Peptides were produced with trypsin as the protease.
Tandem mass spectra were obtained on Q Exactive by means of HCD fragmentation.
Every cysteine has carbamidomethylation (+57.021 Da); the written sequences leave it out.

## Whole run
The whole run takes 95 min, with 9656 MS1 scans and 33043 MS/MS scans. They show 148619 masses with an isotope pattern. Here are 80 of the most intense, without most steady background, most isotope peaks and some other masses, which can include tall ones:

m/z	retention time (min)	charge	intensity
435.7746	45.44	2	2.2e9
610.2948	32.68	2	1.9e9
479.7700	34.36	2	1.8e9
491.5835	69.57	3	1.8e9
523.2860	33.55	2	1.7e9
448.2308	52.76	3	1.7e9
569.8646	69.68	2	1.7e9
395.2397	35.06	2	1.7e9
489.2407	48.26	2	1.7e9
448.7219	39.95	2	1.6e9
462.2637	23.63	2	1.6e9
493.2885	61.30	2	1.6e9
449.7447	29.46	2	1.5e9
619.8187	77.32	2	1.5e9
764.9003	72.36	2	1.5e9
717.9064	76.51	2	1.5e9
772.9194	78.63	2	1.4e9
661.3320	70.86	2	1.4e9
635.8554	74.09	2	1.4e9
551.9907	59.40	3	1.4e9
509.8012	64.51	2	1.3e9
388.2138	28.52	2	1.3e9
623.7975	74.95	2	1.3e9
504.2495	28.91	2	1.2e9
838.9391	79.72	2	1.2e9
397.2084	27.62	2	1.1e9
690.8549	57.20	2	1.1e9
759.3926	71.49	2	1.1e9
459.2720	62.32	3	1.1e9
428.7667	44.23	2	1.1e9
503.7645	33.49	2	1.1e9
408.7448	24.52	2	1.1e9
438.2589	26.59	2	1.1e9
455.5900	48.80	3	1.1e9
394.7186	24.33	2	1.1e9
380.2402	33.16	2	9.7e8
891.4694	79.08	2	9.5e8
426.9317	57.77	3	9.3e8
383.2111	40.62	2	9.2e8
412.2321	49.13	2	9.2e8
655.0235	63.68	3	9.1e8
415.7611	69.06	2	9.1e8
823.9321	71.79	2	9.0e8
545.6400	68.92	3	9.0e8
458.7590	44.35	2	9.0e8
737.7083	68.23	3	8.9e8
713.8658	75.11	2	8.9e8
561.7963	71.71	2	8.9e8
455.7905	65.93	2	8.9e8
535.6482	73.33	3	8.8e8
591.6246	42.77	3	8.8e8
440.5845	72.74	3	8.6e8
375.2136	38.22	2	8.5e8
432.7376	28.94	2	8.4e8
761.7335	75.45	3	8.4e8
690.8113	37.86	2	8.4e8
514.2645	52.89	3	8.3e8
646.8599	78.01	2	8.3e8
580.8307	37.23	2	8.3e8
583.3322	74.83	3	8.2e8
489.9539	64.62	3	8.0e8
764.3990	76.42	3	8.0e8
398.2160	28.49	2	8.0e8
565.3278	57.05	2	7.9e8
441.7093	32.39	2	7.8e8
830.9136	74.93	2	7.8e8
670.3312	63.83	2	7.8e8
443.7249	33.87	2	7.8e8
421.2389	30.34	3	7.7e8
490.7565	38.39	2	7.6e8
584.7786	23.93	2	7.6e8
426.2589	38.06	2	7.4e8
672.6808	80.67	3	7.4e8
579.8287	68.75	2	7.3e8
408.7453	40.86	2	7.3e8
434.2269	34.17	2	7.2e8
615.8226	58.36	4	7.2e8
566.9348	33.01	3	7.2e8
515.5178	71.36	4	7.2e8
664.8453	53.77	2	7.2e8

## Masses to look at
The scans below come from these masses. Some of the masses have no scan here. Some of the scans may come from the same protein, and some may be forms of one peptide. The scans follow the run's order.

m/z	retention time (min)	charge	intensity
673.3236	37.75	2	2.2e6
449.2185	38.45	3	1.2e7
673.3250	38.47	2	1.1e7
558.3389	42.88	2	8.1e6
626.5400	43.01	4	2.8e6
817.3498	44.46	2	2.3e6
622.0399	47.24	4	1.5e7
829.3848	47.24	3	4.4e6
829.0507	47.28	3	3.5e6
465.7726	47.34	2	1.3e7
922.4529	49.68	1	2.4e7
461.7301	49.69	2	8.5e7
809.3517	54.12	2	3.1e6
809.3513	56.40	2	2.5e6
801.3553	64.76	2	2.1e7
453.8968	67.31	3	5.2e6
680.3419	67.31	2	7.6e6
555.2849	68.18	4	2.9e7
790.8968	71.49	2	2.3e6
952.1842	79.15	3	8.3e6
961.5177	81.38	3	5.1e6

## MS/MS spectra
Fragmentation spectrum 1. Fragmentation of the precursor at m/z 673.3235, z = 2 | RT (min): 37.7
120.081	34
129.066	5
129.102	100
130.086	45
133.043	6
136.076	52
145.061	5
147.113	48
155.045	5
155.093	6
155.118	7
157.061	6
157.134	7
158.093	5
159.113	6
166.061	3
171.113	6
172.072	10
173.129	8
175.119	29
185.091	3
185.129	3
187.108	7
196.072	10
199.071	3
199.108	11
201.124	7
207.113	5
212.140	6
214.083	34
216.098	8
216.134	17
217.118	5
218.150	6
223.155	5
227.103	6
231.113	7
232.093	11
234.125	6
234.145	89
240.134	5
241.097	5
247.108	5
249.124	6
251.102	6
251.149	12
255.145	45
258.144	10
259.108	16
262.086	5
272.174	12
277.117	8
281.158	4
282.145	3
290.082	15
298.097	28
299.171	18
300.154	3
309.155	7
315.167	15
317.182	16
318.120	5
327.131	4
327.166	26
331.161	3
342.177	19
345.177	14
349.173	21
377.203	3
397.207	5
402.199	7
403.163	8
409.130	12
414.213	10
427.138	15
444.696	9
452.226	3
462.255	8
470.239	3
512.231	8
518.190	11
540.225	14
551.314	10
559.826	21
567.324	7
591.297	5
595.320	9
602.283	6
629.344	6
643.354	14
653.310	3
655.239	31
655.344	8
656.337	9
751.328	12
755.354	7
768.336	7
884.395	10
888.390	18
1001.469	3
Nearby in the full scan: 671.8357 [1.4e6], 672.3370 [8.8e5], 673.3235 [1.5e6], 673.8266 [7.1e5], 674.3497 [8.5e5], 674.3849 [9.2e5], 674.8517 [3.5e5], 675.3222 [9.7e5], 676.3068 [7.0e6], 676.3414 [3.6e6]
Identified fragments: 129.102: y1-H2O, 130.086: y1-NH3, 133.043: C(cam) immonium, 145.061: b2, 147.113: y1, 214.083: b3-H2O, 216.134: y2-H2O, 217.118: y2-NH3, 232.093: b3, 234.145: y2, 317.182: a4, 327.166: b4-H2O, 331.161: y3-H2O, 345.177: b4, 349.173: y3, 403.163: internal CEL, 409.130: internal HCE-H2O, 427.138: internal HCE, 444.696: y7++, 462.255: y4, 518.190: internal CELD, 540.225: internal IHCE, 567.324: a6, 591.297: y5, 595.320: b6, 751.328: y6, 755.354: b7, 884.395: b8, 888.390: y7, 1001.469: y8
Proposed sequence: GSSLIHCELDSK [99%]

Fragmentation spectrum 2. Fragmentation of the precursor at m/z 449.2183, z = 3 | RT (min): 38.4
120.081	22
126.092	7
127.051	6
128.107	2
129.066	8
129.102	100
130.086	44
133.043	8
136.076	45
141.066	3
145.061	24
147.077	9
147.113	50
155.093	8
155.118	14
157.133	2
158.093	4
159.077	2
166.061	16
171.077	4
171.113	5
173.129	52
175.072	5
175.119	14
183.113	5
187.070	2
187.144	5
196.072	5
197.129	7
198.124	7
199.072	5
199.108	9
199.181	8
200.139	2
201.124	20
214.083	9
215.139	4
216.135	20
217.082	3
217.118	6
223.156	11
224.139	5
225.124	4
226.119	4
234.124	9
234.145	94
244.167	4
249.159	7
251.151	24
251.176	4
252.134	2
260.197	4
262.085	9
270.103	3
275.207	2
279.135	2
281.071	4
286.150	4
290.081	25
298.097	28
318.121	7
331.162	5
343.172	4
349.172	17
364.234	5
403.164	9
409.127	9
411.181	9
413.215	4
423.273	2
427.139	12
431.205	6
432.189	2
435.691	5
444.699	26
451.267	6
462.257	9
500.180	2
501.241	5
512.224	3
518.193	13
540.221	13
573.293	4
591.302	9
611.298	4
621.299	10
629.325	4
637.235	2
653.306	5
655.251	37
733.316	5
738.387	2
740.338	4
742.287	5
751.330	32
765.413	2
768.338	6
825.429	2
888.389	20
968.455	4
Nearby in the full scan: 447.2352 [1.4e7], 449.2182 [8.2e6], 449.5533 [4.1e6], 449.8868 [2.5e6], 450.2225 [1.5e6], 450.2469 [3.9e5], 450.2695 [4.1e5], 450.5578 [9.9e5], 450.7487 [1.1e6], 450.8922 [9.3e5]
Same neutral mass as scan 1, in a different charge state. The peaks in common include scan 1's y1, y2, y3, y4, y5, y6, y7 and y7++.
Identified fragments: 127.051: b2-H2O, 129.102: y1-H2O, 130.086: y1-NH3, 133.043: C(cam) immonium, 145.061: b2, 147.113: y1, 214.083: b3-H2O, 216.135: y2-H2O, 217.118: y2-NH3, 234.145: y2, 331.162: y3-H2O, 349.172: y3, 364.234: internal LIH, 403.164: internal CEL, 409.127: internal HCE-H2O, 411.181: internal IHC, 427.139: internal HCE, 435.691: y7-H2O++, 444.699: y7++, 451.267: internal SLIH, 462.257: y4, 501.241: y8++, 518.193: internal CELD, 540.221: internal IHCE, 573.293: y5-H2O, 591.302: y5, 733.316: y6-H2O, 751.330: y6, 888.389: y7
Proposed sequence: GSSLIHCELDSK [99%]

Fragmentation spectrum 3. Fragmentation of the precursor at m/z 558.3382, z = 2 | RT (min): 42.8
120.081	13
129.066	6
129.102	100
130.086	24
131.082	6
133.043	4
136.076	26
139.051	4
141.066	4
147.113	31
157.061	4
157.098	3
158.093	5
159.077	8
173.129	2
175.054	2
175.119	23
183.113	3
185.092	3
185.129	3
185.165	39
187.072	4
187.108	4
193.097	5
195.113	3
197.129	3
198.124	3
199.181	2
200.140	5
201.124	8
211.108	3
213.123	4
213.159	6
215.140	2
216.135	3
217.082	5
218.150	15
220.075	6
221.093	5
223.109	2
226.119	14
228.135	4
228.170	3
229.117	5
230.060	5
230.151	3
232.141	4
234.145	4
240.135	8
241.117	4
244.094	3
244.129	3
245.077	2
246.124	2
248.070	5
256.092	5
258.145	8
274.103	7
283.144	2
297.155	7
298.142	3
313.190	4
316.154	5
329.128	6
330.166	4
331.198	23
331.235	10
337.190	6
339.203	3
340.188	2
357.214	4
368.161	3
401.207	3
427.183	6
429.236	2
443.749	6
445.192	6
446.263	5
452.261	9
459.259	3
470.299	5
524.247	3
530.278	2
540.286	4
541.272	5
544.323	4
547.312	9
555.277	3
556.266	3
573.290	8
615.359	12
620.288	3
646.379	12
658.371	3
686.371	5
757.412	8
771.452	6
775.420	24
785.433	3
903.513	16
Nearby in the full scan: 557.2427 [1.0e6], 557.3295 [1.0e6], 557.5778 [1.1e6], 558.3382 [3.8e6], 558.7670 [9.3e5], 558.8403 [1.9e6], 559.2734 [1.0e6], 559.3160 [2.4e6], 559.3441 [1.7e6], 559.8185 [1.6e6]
Identified fragments: 129.102: y1-H2O, 130.086: y1-NH3, 147.113: y1, 185.165: a2, 200.140: y2-H2O, 201.124: y2-NH3, 213.159: b2, 218.150: y2, 298.142: internal VTD-H2O, 316.154: internal VTD, 330.166: internal EVT, 331.235: y3, 339.203: internal VKE-H2O, 357.214: internal VKE, 429.236: y4-NH3, 443.749: y8-NH3++, 445.192: internal EVTD, 446.263: y4, 452.261: y8++, 470.299: b4, 530.278: y5-NH3, 547.312: y5, 646.379: y6, 757.412: y7-H2O, 775.420: y7, 785.433: b7, 903.513: y8
Proposed sequence: LVKEVTDLAK [99%]

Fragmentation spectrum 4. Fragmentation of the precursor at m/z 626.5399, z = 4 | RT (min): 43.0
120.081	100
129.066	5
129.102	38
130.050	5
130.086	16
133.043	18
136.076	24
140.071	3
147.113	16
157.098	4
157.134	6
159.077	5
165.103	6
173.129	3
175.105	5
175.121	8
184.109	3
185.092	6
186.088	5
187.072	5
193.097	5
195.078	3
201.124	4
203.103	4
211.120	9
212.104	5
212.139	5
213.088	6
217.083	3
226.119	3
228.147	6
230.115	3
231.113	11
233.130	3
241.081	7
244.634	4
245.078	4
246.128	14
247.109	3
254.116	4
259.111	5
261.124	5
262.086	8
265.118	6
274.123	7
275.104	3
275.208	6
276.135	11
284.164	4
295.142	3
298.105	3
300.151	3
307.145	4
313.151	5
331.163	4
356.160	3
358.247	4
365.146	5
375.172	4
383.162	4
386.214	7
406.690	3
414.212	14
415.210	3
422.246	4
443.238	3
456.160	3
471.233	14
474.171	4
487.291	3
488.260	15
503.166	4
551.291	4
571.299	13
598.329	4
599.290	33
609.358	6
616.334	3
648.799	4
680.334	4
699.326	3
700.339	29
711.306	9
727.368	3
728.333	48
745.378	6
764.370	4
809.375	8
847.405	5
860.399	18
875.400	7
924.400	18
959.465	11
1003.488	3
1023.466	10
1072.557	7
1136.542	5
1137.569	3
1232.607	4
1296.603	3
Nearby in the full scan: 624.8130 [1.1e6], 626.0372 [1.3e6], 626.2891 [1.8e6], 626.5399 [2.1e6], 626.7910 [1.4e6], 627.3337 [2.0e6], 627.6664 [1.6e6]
Identified fragments: 120.081: F immonium, 129.102: y1-H2O, 130.086: y1-NH3, 133.043: C(cam) immonium, 147.113: y1, 159.077: internal GE-CO, 185.092: internal TT-H2O, 186.088: internal GQ, 187.072: internal GE, 203.103: internal TT, 211.120: b2-NH3, 212.104: internal QT-H2O, 217.083: internal DE-CO, 228.147: b2, 230.115: internal QT, 245.078: internal DE, 246.128: internal CL-CO, 262.086: internal TC, 274.123: internal CL, 275.208: y2, 276.135: internal FQ, 300.151: b6++, 313.151: internal QTT-H2O, 331.163: internal QTT, 356.160: b7-NH3++, 358.247: y3-CH4SO, 375.172: internal TCL, 386.214: a4, 414.212: b4, 422.246: y3, 443.238: a5, 471.233: b5, 487.291: y4-CH4SO, 503.166: internal DEEE, 551.291: y4, 571.299: a6, 599.290: b6, 616.334: y5-CH4SO, 648.799: y10++, 680.334: y5, 699.326: y11++, 700.339: a7, 711.306: b7-NH3, 728.333: b7, 745.378: y6-CH4SO, 809.375: y6, 847.405: a8, 860.399: y7-CH4SO, 875.400: b8, 924.400: y7, 1023.466: y8, 1072.557: y9-CH4SO, 1136.542: y9, 1296.603: y10
Proposed sequence: ARGEGQEFQTTCLVDEEEM[Oxidation]KK with an M+2 precursor [99%]

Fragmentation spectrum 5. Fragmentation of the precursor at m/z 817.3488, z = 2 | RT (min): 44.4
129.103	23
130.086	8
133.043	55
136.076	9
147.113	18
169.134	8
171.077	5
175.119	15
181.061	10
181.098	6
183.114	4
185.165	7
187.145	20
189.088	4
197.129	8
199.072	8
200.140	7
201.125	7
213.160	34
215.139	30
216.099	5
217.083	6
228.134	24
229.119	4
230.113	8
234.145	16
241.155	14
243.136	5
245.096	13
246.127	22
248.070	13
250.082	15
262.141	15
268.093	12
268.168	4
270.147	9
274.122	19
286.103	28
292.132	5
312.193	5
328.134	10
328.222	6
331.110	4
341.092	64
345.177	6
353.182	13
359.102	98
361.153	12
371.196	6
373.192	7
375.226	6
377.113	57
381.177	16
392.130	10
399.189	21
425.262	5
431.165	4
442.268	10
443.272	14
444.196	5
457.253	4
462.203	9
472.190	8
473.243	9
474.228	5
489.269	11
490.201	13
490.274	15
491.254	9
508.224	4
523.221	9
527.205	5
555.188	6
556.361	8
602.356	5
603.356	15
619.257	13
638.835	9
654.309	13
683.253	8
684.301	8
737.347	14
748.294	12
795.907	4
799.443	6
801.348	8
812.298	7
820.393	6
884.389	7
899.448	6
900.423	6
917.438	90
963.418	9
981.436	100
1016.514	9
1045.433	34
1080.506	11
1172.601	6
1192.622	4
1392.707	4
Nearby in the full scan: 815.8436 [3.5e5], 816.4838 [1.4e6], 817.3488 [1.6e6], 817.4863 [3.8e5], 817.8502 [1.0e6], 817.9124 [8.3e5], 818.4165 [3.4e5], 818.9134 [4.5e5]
Identified fragments: 129.103: y1-H2O, 130.086: y1-NH3, 133.043: C(cam) immonium, 136.076: Y immonium, 147.113: y1, 189.088: a2, 199.072: b2-H2O, 217.083: b2, 234.145: y2, 345.177: y3-H2O, 359.102: b3-H2O, 361.153: internal SCL, 373.192: internal CLV, 377.113: b3, 392.130: internal PM[Oxidation]M[Oxidation], 462.203: a4, 472.190: b4-H2O, 473.243: y4-H2O, 490.201: b4, 491.254: y4, 523.221: y8++, 654.309: y5, 683.253: internal PM[Oxidation]M[Oxidation]YQ, 737.347: y6-CH4SO, 801.348: y6, 812.298: internal PM[Oxidation]M[Oxidation]YQE, 884.389: y7-CH4SO, 981.436: y8-CH4SO, 1045.433: y8, 1080.506: y9-CH4SO
Proposed sequence: ESCLVPM[Oxidation]M[Oxidation]YQESK [99%]

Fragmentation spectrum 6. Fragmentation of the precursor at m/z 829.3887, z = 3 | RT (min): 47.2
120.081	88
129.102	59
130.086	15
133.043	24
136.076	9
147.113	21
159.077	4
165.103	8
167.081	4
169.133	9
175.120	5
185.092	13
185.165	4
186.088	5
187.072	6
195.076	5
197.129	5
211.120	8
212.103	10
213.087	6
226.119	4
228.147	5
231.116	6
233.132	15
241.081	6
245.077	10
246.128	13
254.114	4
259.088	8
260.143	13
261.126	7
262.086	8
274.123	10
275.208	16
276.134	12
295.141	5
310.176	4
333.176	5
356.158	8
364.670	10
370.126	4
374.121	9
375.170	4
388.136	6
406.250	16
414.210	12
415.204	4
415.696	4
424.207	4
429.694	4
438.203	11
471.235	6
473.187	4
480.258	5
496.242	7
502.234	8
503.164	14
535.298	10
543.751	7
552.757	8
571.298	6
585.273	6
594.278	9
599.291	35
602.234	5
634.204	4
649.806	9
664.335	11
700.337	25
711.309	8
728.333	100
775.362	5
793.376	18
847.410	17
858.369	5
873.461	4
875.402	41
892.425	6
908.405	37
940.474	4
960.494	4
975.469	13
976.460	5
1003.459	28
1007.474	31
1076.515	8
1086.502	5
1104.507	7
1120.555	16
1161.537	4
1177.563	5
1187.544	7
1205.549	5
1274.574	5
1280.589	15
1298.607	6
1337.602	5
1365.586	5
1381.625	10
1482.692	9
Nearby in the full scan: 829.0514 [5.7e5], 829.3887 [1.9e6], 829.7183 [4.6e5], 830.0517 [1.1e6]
Identified fragments: 120.081: F immonium, 129.102: y1-H2O, 130.086: y1-NH3, 133.043: C(cam) immonium, 147.113: y1, 159.077: internal GE-CO, 186.088: internal GQ, 187.072: internal GE, 211.120: b2-NH3, 228.147: b2, 245.077: internal DE, 246.128: internal CL-CO, 260.143: internal MK, 262.086: internal TC, 274.123: internal CL, 275.208: y2, 276.134: internal FQ, 356.158: b7-NH3++, 364.670: b7++, 370.126: internal EEE-H2O, 374.121: internal DEE, 375.170: internal TCL, 388.136: internal EEE, 406.250: y3, 414.210: b4, 429.694: b8-NH3++, 438.203: b8++, 471.235: b5, 473.187: internal VDEE, 502.234: b9++, 503.164: internal DEEE, 543.751: b10-H2O++, 552.757: b10++, 571.298: a6, 594.278: b11-H2O++, 599.291: b6, 664.335: y5, 700.337: a7, 711.309: b7-NH3, 728.333: b7, 775.362: y6-H2O, 793.376: y6, 847.410: a8, 858.369: b8-NH3, 875.402: b8, 908.405: y7, 975.469: a9, 1003.459: b9, 1007.474: y8, 1076.515: a10, 1086.502: b10-H2O, 1104.507: b10, 1120.555: y9, 1177.563: a11, 1187.544: b11-H2O, 1205.549: b11, 1280.589: y10, 1365.586: b12, 1381.625: y11, 1482.692: y12
Proposed sequence: ARGEGQEFQTTCLVDEEEMKK with an M+1 precursor [99%]

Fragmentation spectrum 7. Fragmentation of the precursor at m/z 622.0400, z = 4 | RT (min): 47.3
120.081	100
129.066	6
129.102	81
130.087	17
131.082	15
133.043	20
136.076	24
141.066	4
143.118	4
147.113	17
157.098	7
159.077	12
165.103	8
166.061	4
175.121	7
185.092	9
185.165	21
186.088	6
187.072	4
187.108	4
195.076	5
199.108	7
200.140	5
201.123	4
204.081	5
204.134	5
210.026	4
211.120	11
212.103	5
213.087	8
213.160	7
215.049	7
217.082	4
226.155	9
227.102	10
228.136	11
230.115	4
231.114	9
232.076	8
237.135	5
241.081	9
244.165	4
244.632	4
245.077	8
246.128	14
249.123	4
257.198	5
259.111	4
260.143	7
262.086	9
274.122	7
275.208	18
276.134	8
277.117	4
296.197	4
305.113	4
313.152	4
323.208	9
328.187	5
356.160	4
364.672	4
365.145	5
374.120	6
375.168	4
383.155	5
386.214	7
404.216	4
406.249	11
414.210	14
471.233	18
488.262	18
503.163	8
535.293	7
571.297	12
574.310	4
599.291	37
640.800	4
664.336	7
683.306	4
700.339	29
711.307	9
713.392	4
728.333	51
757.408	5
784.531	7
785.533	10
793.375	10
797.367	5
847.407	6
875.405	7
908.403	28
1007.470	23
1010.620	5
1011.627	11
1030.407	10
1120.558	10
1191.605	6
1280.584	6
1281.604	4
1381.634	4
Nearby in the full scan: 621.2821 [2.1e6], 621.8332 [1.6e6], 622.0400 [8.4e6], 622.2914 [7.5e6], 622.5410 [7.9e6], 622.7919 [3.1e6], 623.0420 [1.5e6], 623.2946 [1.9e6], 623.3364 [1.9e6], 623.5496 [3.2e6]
Identified fragments: 120.081: F immonium, 129.102: y1-H2O, 130.087: y1-NH3, 133.043: C(cam) immonium, 147.113: y1, 159.077: internal GE-CO, 185.165: internal LV-CO, 186.088: internal GQ, 187.072: internal GE, 211.120: b2-NH3, 212.103: internal QT-H2O, 213.160: internal LV, 217.082: internal DE-CO, 230.115: internal QT, 245.077: internal DE, 246.128: internal CL-CO, 249.123: internal EF-CO, 257.198: y2-H2O, 259.111: internal EF-H2O, 260.143: internal MK, 262.086: internal TC, 274.122: internal CL, 275.208: y2, 276.134: internal FQ, 277.117: internal EF, 328.187: internal LVD, 356.160: b7-NH3++, 364.672: b7++, 374.120: internal DEE, 375.168: internal TCL, 386.214: a4, 406.249: y3, 414.210: b4, 471.233: b5, 503.163: internal DEEE, 535.293: y4, 571.297: a6, 599.291: b6, 640.800: y10++, 664.336: y5, 683.306: b12++, 700.339: a7, 711.307: b7-NH3, 728.333: b7, 793.375: y6, 797.367: y13-NH3++, 847.407: a8, 875.405: b8, 908.403: y7, 1007.470: y8, 1120.558: y9, 1280.584: y10, 1381.634: y11
Proposed sequence: ARGEGQEFQTTCLVDEEEMKK [99%]

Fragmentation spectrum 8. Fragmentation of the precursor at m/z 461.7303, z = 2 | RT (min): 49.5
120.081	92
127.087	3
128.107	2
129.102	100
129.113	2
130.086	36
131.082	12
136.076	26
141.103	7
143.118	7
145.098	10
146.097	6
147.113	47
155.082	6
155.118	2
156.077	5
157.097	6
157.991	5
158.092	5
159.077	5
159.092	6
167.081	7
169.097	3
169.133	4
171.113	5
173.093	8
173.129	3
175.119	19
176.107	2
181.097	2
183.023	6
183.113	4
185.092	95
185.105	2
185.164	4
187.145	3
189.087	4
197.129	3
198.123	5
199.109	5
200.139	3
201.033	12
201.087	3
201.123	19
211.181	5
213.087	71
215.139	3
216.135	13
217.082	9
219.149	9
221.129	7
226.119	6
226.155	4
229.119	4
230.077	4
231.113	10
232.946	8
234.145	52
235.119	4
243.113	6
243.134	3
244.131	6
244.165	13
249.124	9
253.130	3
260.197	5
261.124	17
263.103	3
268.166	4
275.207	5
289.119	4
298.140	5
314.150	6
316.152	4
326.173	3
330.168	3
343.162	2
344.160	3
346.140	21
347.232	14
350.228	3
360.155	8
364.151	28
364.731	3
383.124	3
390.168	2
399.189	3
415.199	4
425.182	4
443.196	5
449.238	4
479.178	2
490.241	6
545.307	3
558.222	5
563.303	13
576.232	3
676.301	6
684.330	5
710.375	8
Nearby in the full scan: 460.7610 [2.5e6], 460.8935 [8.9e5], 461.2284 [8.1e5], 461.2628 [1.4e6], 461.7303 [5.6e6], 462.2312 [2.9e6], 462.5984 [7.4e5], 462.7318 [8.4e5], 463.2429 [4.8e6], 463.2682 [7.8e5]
Identified fragments: 120.081: F immonium, 129.102: y1-H2O, 130.086: y1-NH3, 147.113: y1, 173.129: internal IS-CO, 183.113: internal IS-H2O, 185.092: a2, 189.087: internal TD-CO, 201.123: internal IS, 213.087: b2, 216.135: y2-H2O, 217.082: internal TD, 221.129: internal FT-CO, 229.119: internal DI, 231.113: internal FT-H2O, 234.145: y2, 249.124: internal FT, 263.103: internal DF, 298.140: internal DIS-H2O, 316.152: internal DIS, 330.168: internal TDI, 346.140: internal DFT-H2O, 347.232: y3, 360.155: b3, 364.151: internal DFT, 443.196: b4-H2O, 479.178: internal DFTD, 558.222: b5-H2O, 563.303: y5, 576.232: b5, 710.375: y6
Proposed sequence: [Delta:H(2)C(2)]-ADFTDISK [90%]

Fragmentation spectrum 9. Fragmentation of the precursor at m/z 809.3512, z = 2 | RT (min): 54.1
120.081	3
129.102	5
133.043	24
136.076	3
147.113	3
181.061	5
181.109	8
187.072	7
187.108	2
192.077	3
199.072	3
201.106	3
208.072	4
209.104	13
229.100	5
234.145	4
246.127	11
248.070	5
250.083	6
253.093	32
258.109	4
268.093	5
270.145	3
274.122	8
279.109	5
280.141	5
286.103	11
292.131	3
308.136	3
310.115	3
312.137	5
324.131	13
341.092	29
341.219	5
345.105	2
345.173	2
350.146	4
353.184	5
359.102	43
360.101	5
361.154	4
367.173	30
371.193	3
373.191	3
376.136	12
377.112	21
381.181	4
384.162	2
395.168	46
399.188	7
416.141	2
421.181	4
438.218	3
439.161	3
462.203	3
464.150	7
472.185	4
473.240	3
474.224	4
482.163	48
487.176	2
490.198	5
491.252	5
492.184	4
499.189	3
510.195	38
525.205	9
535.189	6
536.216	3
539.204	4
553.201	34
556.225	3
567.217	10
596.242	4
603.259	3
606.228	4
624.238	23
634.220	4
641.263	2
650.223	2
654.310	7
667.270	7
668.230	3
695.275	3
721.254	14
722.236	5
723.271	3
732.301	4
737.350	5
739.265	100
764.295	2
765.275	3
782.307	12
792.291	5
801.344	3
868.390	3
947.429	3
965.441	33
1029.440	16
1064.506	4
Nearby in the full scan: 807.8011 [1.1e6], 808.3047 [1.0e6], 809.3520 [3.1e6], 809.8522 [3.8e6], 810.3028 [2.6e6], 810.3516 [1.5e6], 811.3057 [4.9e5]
Relative to scan 5, the neutral mass is about 16.00 Da lighter. Shared peaks include scan 5's b3, b4, y1, y2, y5 and y6. Moved by the same mass: scan 5's y8 to 1029.440.
Identified fragments: 129.102: y1-H2O, 133.043: C(cam) immonium, 136.076: Y immonium, 147.113: y1, 199.072: b2-H2O, 234.145: y2, 359.102: b3-H2O, 377.112: b3, 462.203: a4, 472.185: b4-H2O, 473.240: y4-H2O, 474.224: y4-NH3, 490.198: b4, 654.310: y5, 737.350: y6-CH4SO, 801.344: y6, 868.390: y7-CH4SO, 965.441: y8-CH4SO, 1029.440: y8, 1064.506: y9-CH4SO
Proposed sequence: ESCLVPMM[Oxidation]YQESK [80%]; else ESCLVPM[Oxidation]MYQESK [5%]

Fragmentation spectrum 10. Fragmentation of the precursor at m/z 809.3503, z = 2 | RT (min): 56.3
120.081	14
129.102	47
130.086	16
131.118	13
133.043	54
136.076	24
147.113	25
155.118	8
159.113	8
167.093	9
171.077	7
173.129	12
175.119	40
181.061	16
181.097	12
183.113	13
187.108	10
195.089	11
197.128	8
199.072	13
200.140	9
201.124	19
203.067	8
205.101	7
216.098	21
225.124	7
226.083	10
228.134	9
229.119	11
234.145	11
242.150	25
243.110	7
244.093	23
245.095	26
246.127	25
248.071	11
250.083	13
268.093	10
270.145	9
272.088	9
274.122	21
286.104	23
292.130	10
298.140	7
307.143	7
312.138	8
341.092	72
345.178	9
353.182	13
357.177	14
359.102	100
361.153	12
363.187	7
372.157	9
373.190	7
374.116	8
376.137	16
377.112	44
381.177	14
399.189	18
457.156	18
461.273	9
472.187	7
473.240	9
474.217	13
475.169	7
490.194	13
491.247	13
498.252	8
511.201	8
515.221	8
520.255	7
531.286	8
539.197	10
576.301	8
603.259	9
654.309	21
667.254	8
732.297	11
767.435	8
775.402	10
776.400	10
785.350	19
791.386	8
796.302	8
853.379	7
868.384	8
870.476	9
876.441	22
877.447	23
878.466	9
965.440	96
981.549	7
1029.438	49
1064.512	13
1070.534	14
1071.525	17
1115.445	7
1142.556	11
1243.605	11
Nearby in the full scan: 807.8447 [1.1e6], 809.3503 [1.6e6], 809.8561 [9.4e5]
Relative to scan 5, the neutral mass is about 16.00 Da lighter. The peaks in common include scan 5's b3, b4, y1, y2, y4 and y5. Moved by the same mass, divided by the ion's charge: that scan's y6 to 785.350, y8 to 1029.438, y8++ to 515.221.
Identified fragments: 129.102: y1-H2O, 130.086: y1-NH3, 133.043: C(cam) immonium, 136.076: Y immonium, 147.113: y1, 199.072: b2-H2O, 234.145: y2, 345.178: y3-H2O, 359.102: b3-H2O, 361.153: internal SCL, 363.187: y3, 373.190: internal CLV, 376.137: internal PM[Oxidation]M, 377.112: b3, 472.187: b4-H2O, 473.240: y4-H2O, 474.217: y4-NH3, 490.194: b4, 491.247: y4, 515.221: y8++, 539.197: internal PM[Oxidation]MY, 654.309: y5, 667.254: internal PM[Oxidation]MYQ, 785.350: y6, 796.302: internal PM[Oxidation]MYQE, 868.384: y7-CH4SO, 965.440: y8-CH4SO, 1029.438: y8, 1064.512: y9-CH4SO
Proposed sequence: ESCLVPM[Oxidation]MYQESK [98%]

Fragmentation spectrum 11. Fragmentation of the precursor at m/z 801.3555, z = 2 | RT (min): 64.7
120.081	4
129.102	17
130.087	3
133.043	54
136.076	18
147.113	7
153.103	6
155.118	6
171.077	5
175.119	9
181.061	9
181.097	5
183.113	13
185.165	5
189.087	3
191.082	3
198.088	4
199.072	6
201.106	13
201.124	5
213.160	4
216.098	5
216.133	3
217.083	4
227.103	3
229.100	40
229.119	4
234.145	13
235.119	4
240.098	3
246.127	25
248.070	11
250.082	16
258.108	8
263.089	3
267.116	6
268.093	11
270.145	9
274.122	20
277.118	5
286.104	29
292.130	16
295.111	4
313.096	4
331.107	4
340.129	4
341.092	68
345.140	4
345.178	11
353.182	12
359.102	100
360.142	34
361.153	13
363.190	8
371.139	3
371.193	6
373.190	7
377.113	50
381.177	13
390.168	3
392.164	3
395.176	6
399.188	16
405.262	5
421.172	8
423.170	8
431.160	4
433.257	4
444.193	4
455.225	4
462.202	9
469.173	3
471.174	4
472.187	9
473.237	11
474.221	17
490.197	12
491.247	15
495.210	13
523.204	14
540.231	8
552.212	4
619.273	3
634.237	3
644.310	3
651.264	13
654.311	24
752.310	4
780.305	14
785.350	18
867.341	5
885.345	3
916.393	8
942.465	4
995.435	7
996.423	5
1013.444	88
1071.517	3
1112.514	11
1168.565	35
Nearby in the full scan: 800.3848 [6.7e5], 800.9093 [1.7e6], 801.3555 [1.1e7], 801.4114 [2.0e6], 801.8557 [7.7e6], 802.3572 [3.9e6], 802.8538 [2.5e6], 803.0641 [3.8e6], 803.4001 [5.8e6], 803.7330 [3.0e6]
Relative to scan 10, this peptide measures about 15.99 Da lighter. The peaks in common include scan 10's b3, b4, y1, y2, y3, y4, y5 and y6. Moved by the same mass: that scan's y8 to 1013.444.
Identified fragments: 129.102: y1-H2O, 130.087: y1-NH3, 133.043: C(cam) immonium, 136.076: Y immonium, 147.113: y1, 189.087: a2, 199.072: b2-H2O, 216.133: y2-H2O, 217.083: b2, 234.145: y2, 345.140: internal QES, 345.178: y3-H2O, 359.102: b3-H2O, 360.142: internal PMM, 361.153: internal SCL, 363.190: y3, 373.190: internal CLV, 377.113: b3, 421.172: internal YQE, 423.170: internal MYQ, 462.202: a4, 472.187: b4-H2O, 473.237: y4-H2O, 474.221: y4-NH3, 490.197: b4, 491.247: y4, 523.204: internal PMMY, 552.212: internal MYQE, 651.264: internal PMMYQ, 654.311: y5, 780.305: internal PMMYQE, 785.350: y6, 916.393: y7, 995.435: y8-H2O, 996.423: y8-NH3, 1013.444: y8, 1112.514: y9
Proposed sequence: ESCLVPMMYQESK [99%]

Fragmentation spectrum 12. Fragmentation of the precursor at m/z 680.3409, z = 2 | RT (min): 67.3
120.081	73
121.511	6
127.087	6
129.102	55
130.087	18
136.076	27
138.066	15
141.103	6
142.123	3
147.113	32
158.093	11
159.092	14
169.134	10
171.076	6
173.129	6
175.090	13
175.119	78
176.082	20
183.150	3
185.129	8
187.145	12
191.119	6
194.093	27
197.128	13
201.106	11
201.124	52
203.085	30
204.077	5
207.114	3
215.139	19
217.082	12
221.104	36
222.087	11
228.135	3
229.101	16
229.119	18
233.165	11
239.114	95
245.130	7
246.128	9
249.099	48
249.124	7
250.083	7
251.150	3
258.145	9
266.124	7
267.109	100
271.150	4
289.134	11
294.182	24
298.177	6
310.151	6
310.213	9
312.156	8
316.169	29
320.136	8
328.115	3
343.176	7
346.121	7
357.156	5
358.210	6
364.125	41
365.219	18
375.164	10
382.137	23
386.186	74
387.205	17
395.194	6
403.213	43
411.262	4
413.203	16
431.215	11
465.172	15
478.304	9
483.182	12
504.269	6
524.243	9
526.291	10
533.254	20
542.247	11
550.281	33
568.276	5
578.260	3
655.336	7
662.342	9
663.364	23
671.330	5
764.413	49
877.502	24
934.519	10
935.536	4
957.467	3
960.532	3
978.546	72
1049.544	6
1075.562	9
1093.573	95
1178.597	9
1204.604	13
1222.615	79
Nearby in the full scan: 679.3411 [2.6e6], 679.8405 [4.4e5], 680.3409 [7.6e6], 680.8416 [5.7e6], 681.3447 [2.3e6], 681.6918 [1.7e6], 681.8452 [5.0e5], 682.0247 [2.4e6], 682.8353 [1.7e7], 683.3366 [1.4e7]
Identified fragments: 120.081: F immonium, 158.093: y1-NH3, 175.119: y1, 187.145: internal TL-CO, 197.128: internal TL-H2O, 201.106: internal PM-CO, 215.139: internal TL, 217.082: internal DT, 229.101: internal PM, 239.114: a2, 245.130: internal FP, 249.099: b2-H2O, 267.109: b2, 289.134: y2-NH3, 364.125: b3-H2O, 382.137: b3, 386.186: y3-NH3, 403.213: y3, 431.215: internal DTLT, 465.172: b4-H2O, 483.182: b4, 533.254: y4-NH3, 550.281: y4, 578.260: b5-H2O, 663.364: y5, 671.330: precursor-H2O++, 764.413: y6, 877.502: y7, 957.467: b8, 960.532: y8-H2O, 978.546: y8, 1075.562: y9-H2O, 1093.573: y9, 1204.604: y10-H2O, 1222.615: y10
Proposed sequence: HEDTLTLFPMR [99%]

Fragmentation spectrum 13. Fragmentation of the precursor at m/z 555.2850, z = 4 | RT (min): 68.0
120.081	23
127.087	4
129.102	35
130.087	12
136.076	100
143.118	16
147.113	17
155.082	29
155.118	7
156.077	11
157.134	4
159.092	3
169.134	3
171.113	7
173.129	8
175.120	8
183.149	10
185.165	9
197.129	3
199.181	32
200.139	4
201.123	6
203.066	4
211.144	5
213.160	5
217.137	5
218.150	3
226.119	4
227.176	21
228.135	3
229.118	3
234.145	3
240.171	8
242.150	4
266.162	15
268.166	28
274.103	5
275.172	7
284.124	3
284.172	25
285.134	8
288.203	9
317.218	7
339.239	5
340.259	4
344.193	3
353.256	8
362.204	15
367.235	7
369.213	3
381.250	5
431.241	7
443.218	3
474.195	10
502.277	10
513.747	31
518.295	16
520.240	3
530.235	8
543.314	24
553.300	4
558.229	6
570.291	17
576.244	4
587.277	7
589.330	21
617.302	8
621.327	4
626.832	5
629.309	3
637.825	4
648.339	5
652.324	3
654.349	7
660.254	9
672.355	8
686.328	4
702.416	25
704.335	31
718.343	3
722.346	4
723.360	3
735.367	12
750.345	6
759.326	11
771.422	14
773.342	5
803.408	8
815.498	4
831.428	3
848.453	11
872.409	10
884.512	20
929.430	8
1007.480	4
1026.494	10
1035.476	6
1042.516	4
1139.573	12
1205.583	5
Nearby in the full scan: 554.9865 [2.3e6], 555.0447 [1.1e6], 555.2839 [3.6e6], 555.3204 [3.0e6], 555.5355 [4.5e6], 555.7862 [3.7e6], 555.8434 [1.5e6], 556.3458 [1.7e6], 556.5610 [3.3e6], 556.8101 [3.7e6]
Identified fragments: 120.081: F immonium, 129.102: y1-H2O, 130.087: y1-NH3, 136.076: Y immonium, 147.113: y1, 183.149: a2, 211.144: b2, 240.171: a3, 266.162: y2-H2O, 268.166: b3, 274.103: internal ADS, 284.172: y2, 353.256: a4, 367.235: internal PGIV, 381.250: b4, 431.241: y3, 474.195: internal DSRD, 502.277: y4, 553.300: internal PGIVAD, 570.291: b11++, 617.302: y5, 626.832: b12++, 686.328: y6-H2O, 704.335: y6, 803.408: y7, 1139.573: b11
Proposed sequence: LPGIVADSRDDLYVSDAFHK [99%]
Another precursor seems to contribute: LLLVEPEGIK (2+, m/z 555.84): 227.176: b2, 317.218: y3, 340.259: b3, 543.314: y5, 672.355: y6, 771.422: y7, 884.512: y8

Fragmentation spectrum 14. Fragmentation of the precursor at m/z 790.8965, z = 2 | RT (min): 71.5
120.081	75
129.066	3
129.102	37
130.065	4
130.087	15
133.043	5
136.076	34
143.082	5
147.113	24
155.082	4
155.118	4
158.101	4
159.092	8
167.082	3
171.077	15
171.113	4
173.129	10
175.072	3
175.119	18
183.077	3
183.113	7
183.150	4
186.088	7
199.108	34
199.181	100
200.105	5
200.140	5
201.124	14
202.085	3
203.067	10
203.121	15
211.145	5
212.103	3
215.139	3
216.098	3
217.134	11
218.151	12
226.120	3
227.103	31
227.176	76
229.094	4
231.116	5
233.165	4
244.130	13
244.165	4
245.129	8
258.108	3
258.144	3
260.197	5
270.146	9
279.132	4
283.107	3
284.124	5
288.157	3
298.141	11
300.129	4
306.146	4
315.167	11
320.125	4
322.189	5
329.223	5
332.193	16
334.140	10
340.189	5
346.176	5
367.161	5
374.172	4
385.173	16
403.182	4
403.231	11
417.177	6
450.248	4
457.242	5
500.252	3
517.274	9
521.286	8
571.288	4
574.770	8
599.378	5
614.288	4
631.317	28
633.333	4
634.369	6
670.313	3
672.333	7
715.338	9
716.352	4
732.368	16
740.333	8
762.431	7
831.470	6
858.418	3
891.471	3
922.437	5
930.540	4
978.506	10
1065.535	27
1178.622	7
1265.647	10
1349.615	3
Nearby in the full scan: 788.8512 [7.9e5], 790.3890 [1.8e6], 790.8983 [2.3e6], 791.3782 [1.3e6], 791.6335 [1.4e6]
Identified fragments: 120.081: F immonium, 175.072: a2, 175.119: y1, 203.067: b2, 288.157: a3, 298.141: b3-H2O, 322.189: y2, 385.173: b4-H2O, 403.182: b4, 450.248: y3, 521.286: y4, 633.333: y11++, 634.369: y5, 762.431: y6, 891.471: y7, 978.506: y8, 1065.535: y9, 1178.622: y10, 1265.647: y11
Proposed sequence: DSISISSEQLAQFR [90%]

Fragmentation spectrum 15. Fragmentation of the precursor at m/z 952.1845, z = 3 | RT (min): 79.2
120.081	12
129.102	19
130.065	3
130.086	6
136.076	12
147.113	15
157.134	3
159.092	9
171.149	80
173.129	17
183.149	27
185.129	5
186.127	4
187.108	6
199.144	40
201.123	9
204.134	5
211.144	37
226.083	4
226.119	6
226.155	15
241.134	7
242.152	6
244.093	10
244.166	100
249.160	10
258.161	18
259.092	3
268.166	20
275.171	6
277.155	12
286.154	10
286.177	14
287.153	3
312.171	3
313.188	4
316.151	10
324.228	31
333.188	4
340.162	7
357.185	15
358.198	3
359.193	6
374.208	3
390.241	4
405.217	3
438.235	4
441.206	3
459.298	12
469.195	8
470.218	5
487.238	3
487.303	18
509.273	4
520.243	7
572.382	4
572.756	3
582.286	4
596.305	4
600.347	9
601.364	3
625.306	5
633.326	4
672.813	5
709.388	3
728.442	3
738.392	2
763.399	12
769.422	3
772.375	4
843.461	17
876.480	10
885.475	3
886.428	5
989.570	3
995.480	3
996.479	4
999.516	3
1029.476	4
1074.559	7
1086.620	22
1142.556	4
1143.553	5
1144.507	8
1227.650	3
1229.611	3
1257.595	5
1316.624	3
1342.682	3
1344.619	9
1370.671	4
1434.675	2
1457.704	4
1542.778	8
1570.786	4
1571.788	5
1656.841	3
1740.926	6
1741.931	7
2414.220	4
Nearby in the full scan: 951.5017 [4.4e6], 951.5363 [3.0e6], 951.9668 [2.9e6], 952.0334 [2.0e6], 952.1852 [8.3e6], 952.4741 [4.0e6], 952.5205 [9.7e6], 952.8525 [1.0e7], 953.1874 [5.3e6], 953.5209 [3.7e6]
Identified fragments: none
Proposed sequence: no reliable match

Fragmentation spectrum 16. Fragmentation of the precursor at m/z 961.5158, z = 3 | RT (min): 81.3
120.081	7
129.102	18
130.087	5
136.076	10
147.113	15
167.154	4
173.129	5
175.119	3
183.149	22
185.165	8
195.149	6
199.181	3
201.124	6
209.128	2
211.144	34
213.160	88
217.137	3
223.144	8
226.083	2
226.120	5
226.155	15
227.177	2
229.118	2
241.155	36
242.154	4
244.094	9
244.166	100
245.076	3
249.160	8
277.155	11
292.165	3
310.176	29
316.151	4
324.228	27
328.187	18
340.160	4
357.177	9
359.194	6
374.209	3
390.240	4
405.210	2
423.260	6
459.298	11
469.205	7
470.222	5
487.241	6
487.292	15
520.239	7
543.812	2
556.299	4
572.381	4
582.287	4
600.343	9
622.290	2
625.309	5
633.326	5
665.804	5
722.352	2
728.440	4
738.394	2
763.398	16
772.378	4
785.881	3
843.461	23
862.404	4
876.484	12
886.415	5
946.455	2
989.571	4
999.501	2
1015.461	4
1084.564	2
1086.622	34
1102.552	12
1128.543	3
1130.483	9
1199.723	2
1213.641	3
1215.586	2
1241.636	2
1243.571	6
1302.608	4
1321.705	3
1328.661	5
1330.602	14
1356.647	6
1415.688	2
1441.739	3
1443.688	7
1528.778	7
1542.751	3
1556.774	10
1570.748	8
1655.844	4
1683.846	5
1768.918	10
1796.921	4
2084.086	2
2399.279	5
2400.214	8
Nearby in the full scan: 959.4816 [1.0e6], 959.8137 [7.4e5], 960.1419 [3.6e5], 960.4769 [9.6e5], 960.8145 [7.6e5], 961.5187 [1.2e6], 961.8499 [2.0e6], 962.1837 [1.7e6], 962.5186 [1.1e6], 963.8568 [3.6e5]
Identified fragments: 120.081: F immonium, 129.102: y1-H2O, 130.087: y1-NH3, 136.076: Y immonium, 147.113: y1, 173.129: internal SL-CO, 183.149: internal IP-CO, 199.181: internal LI-CO, 201.124: internal SL, 211.144: internal IP, 213.160: a2, 223.144: b2-H2O, 226.083: internal EN-H2O, 226.120: internal PQ, 226.155: y2-H2O, 227.177: internal LI, 229.118: internal LD, 241.155: b2, 244.094: internal EN, 244.166: y2, 245.076: internal DE, 249.160: internal LY-CO, 277.155: internal LY, 310.176: b3-H2O, 316.151: internal SLD, 324.228: internal LIP, 328.187: b3, 340.160: internal PQN, 357.177: internal NEL, 359.194: y3, 390.240: internal LLY, 423.260: b4-H2O, 469.205: internal PQNE, 470.222: y4-NH3, 487.292: internal PLLY, 520.239: internal YIQD, 543.812: y9++, 556.299: b5, 582.287: internal PQNEL, 600.343: y5, 728.440: internal PLLYIQ, 763.398: y6, 785.881: b13++, 876.484: y7, 946.455: b8, 989.571: y8, 1086.622: y9, 1102.552: b9, 1321.705: y22++, 1542.751: a13, 1570.748: b13, 1655.844: a14, 1683.846: b14, 1768.918: a15, 1796.921: b15
Proposed sequence: [Acetyl]-VVSLDENFRPQNELIPLLYIQDPK [85%]

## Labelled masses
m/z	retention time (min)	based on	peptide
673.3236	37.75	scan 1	GSSLIHCELDSK
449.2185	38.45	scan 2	GSSLIHCELDSK
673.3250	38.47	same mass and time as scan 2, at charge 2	GSSLIHCELDSK
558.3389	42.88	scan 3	LVKEVTDLAK
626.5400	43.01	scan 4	ARGEGQEFQTTCLVDEEEM[Oxidation]KK with an M+2 precursor
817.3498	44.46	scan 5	ESCLVPM[Oxidation]M[Oxidation]YQESK
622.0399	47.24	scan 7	ARGEGQEFQTTCLVDEEEMKK
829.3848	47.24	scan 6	ARGEGQEFQTTCLVDEEEMKK with an M+1 precursor
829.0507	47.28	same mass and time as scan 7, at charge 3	ARGEGQEFQTTCLVDEEEMKK
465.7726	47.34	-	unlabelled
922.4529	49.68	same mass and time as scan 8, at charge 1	[Delta:H(2)C(2)]-ADFTDISK
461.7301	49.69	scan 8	[Delta:H(2)C(2)]-ADFTDISK
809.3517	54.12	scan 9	ESCLVPMM[Oxidation]YQESK (site uncertain)
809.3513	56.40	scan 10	ESCLVPM[Oxidation]MYQESK
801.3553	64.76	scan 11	ESCLVPMMYQESK
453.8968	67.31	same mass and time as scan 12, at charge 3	HEDTLTLFPMR
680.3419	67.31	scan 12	HEDTLTLFPMR
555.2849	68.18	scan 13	LPGIVADSRDDLYVSDAFHK
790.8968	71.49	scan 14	DSISISSEQLAQFR
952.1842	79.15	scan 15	unlabelled
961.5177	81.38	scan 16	[Acetyl]-VVSLDENFRPQNELIPLLYIQDPK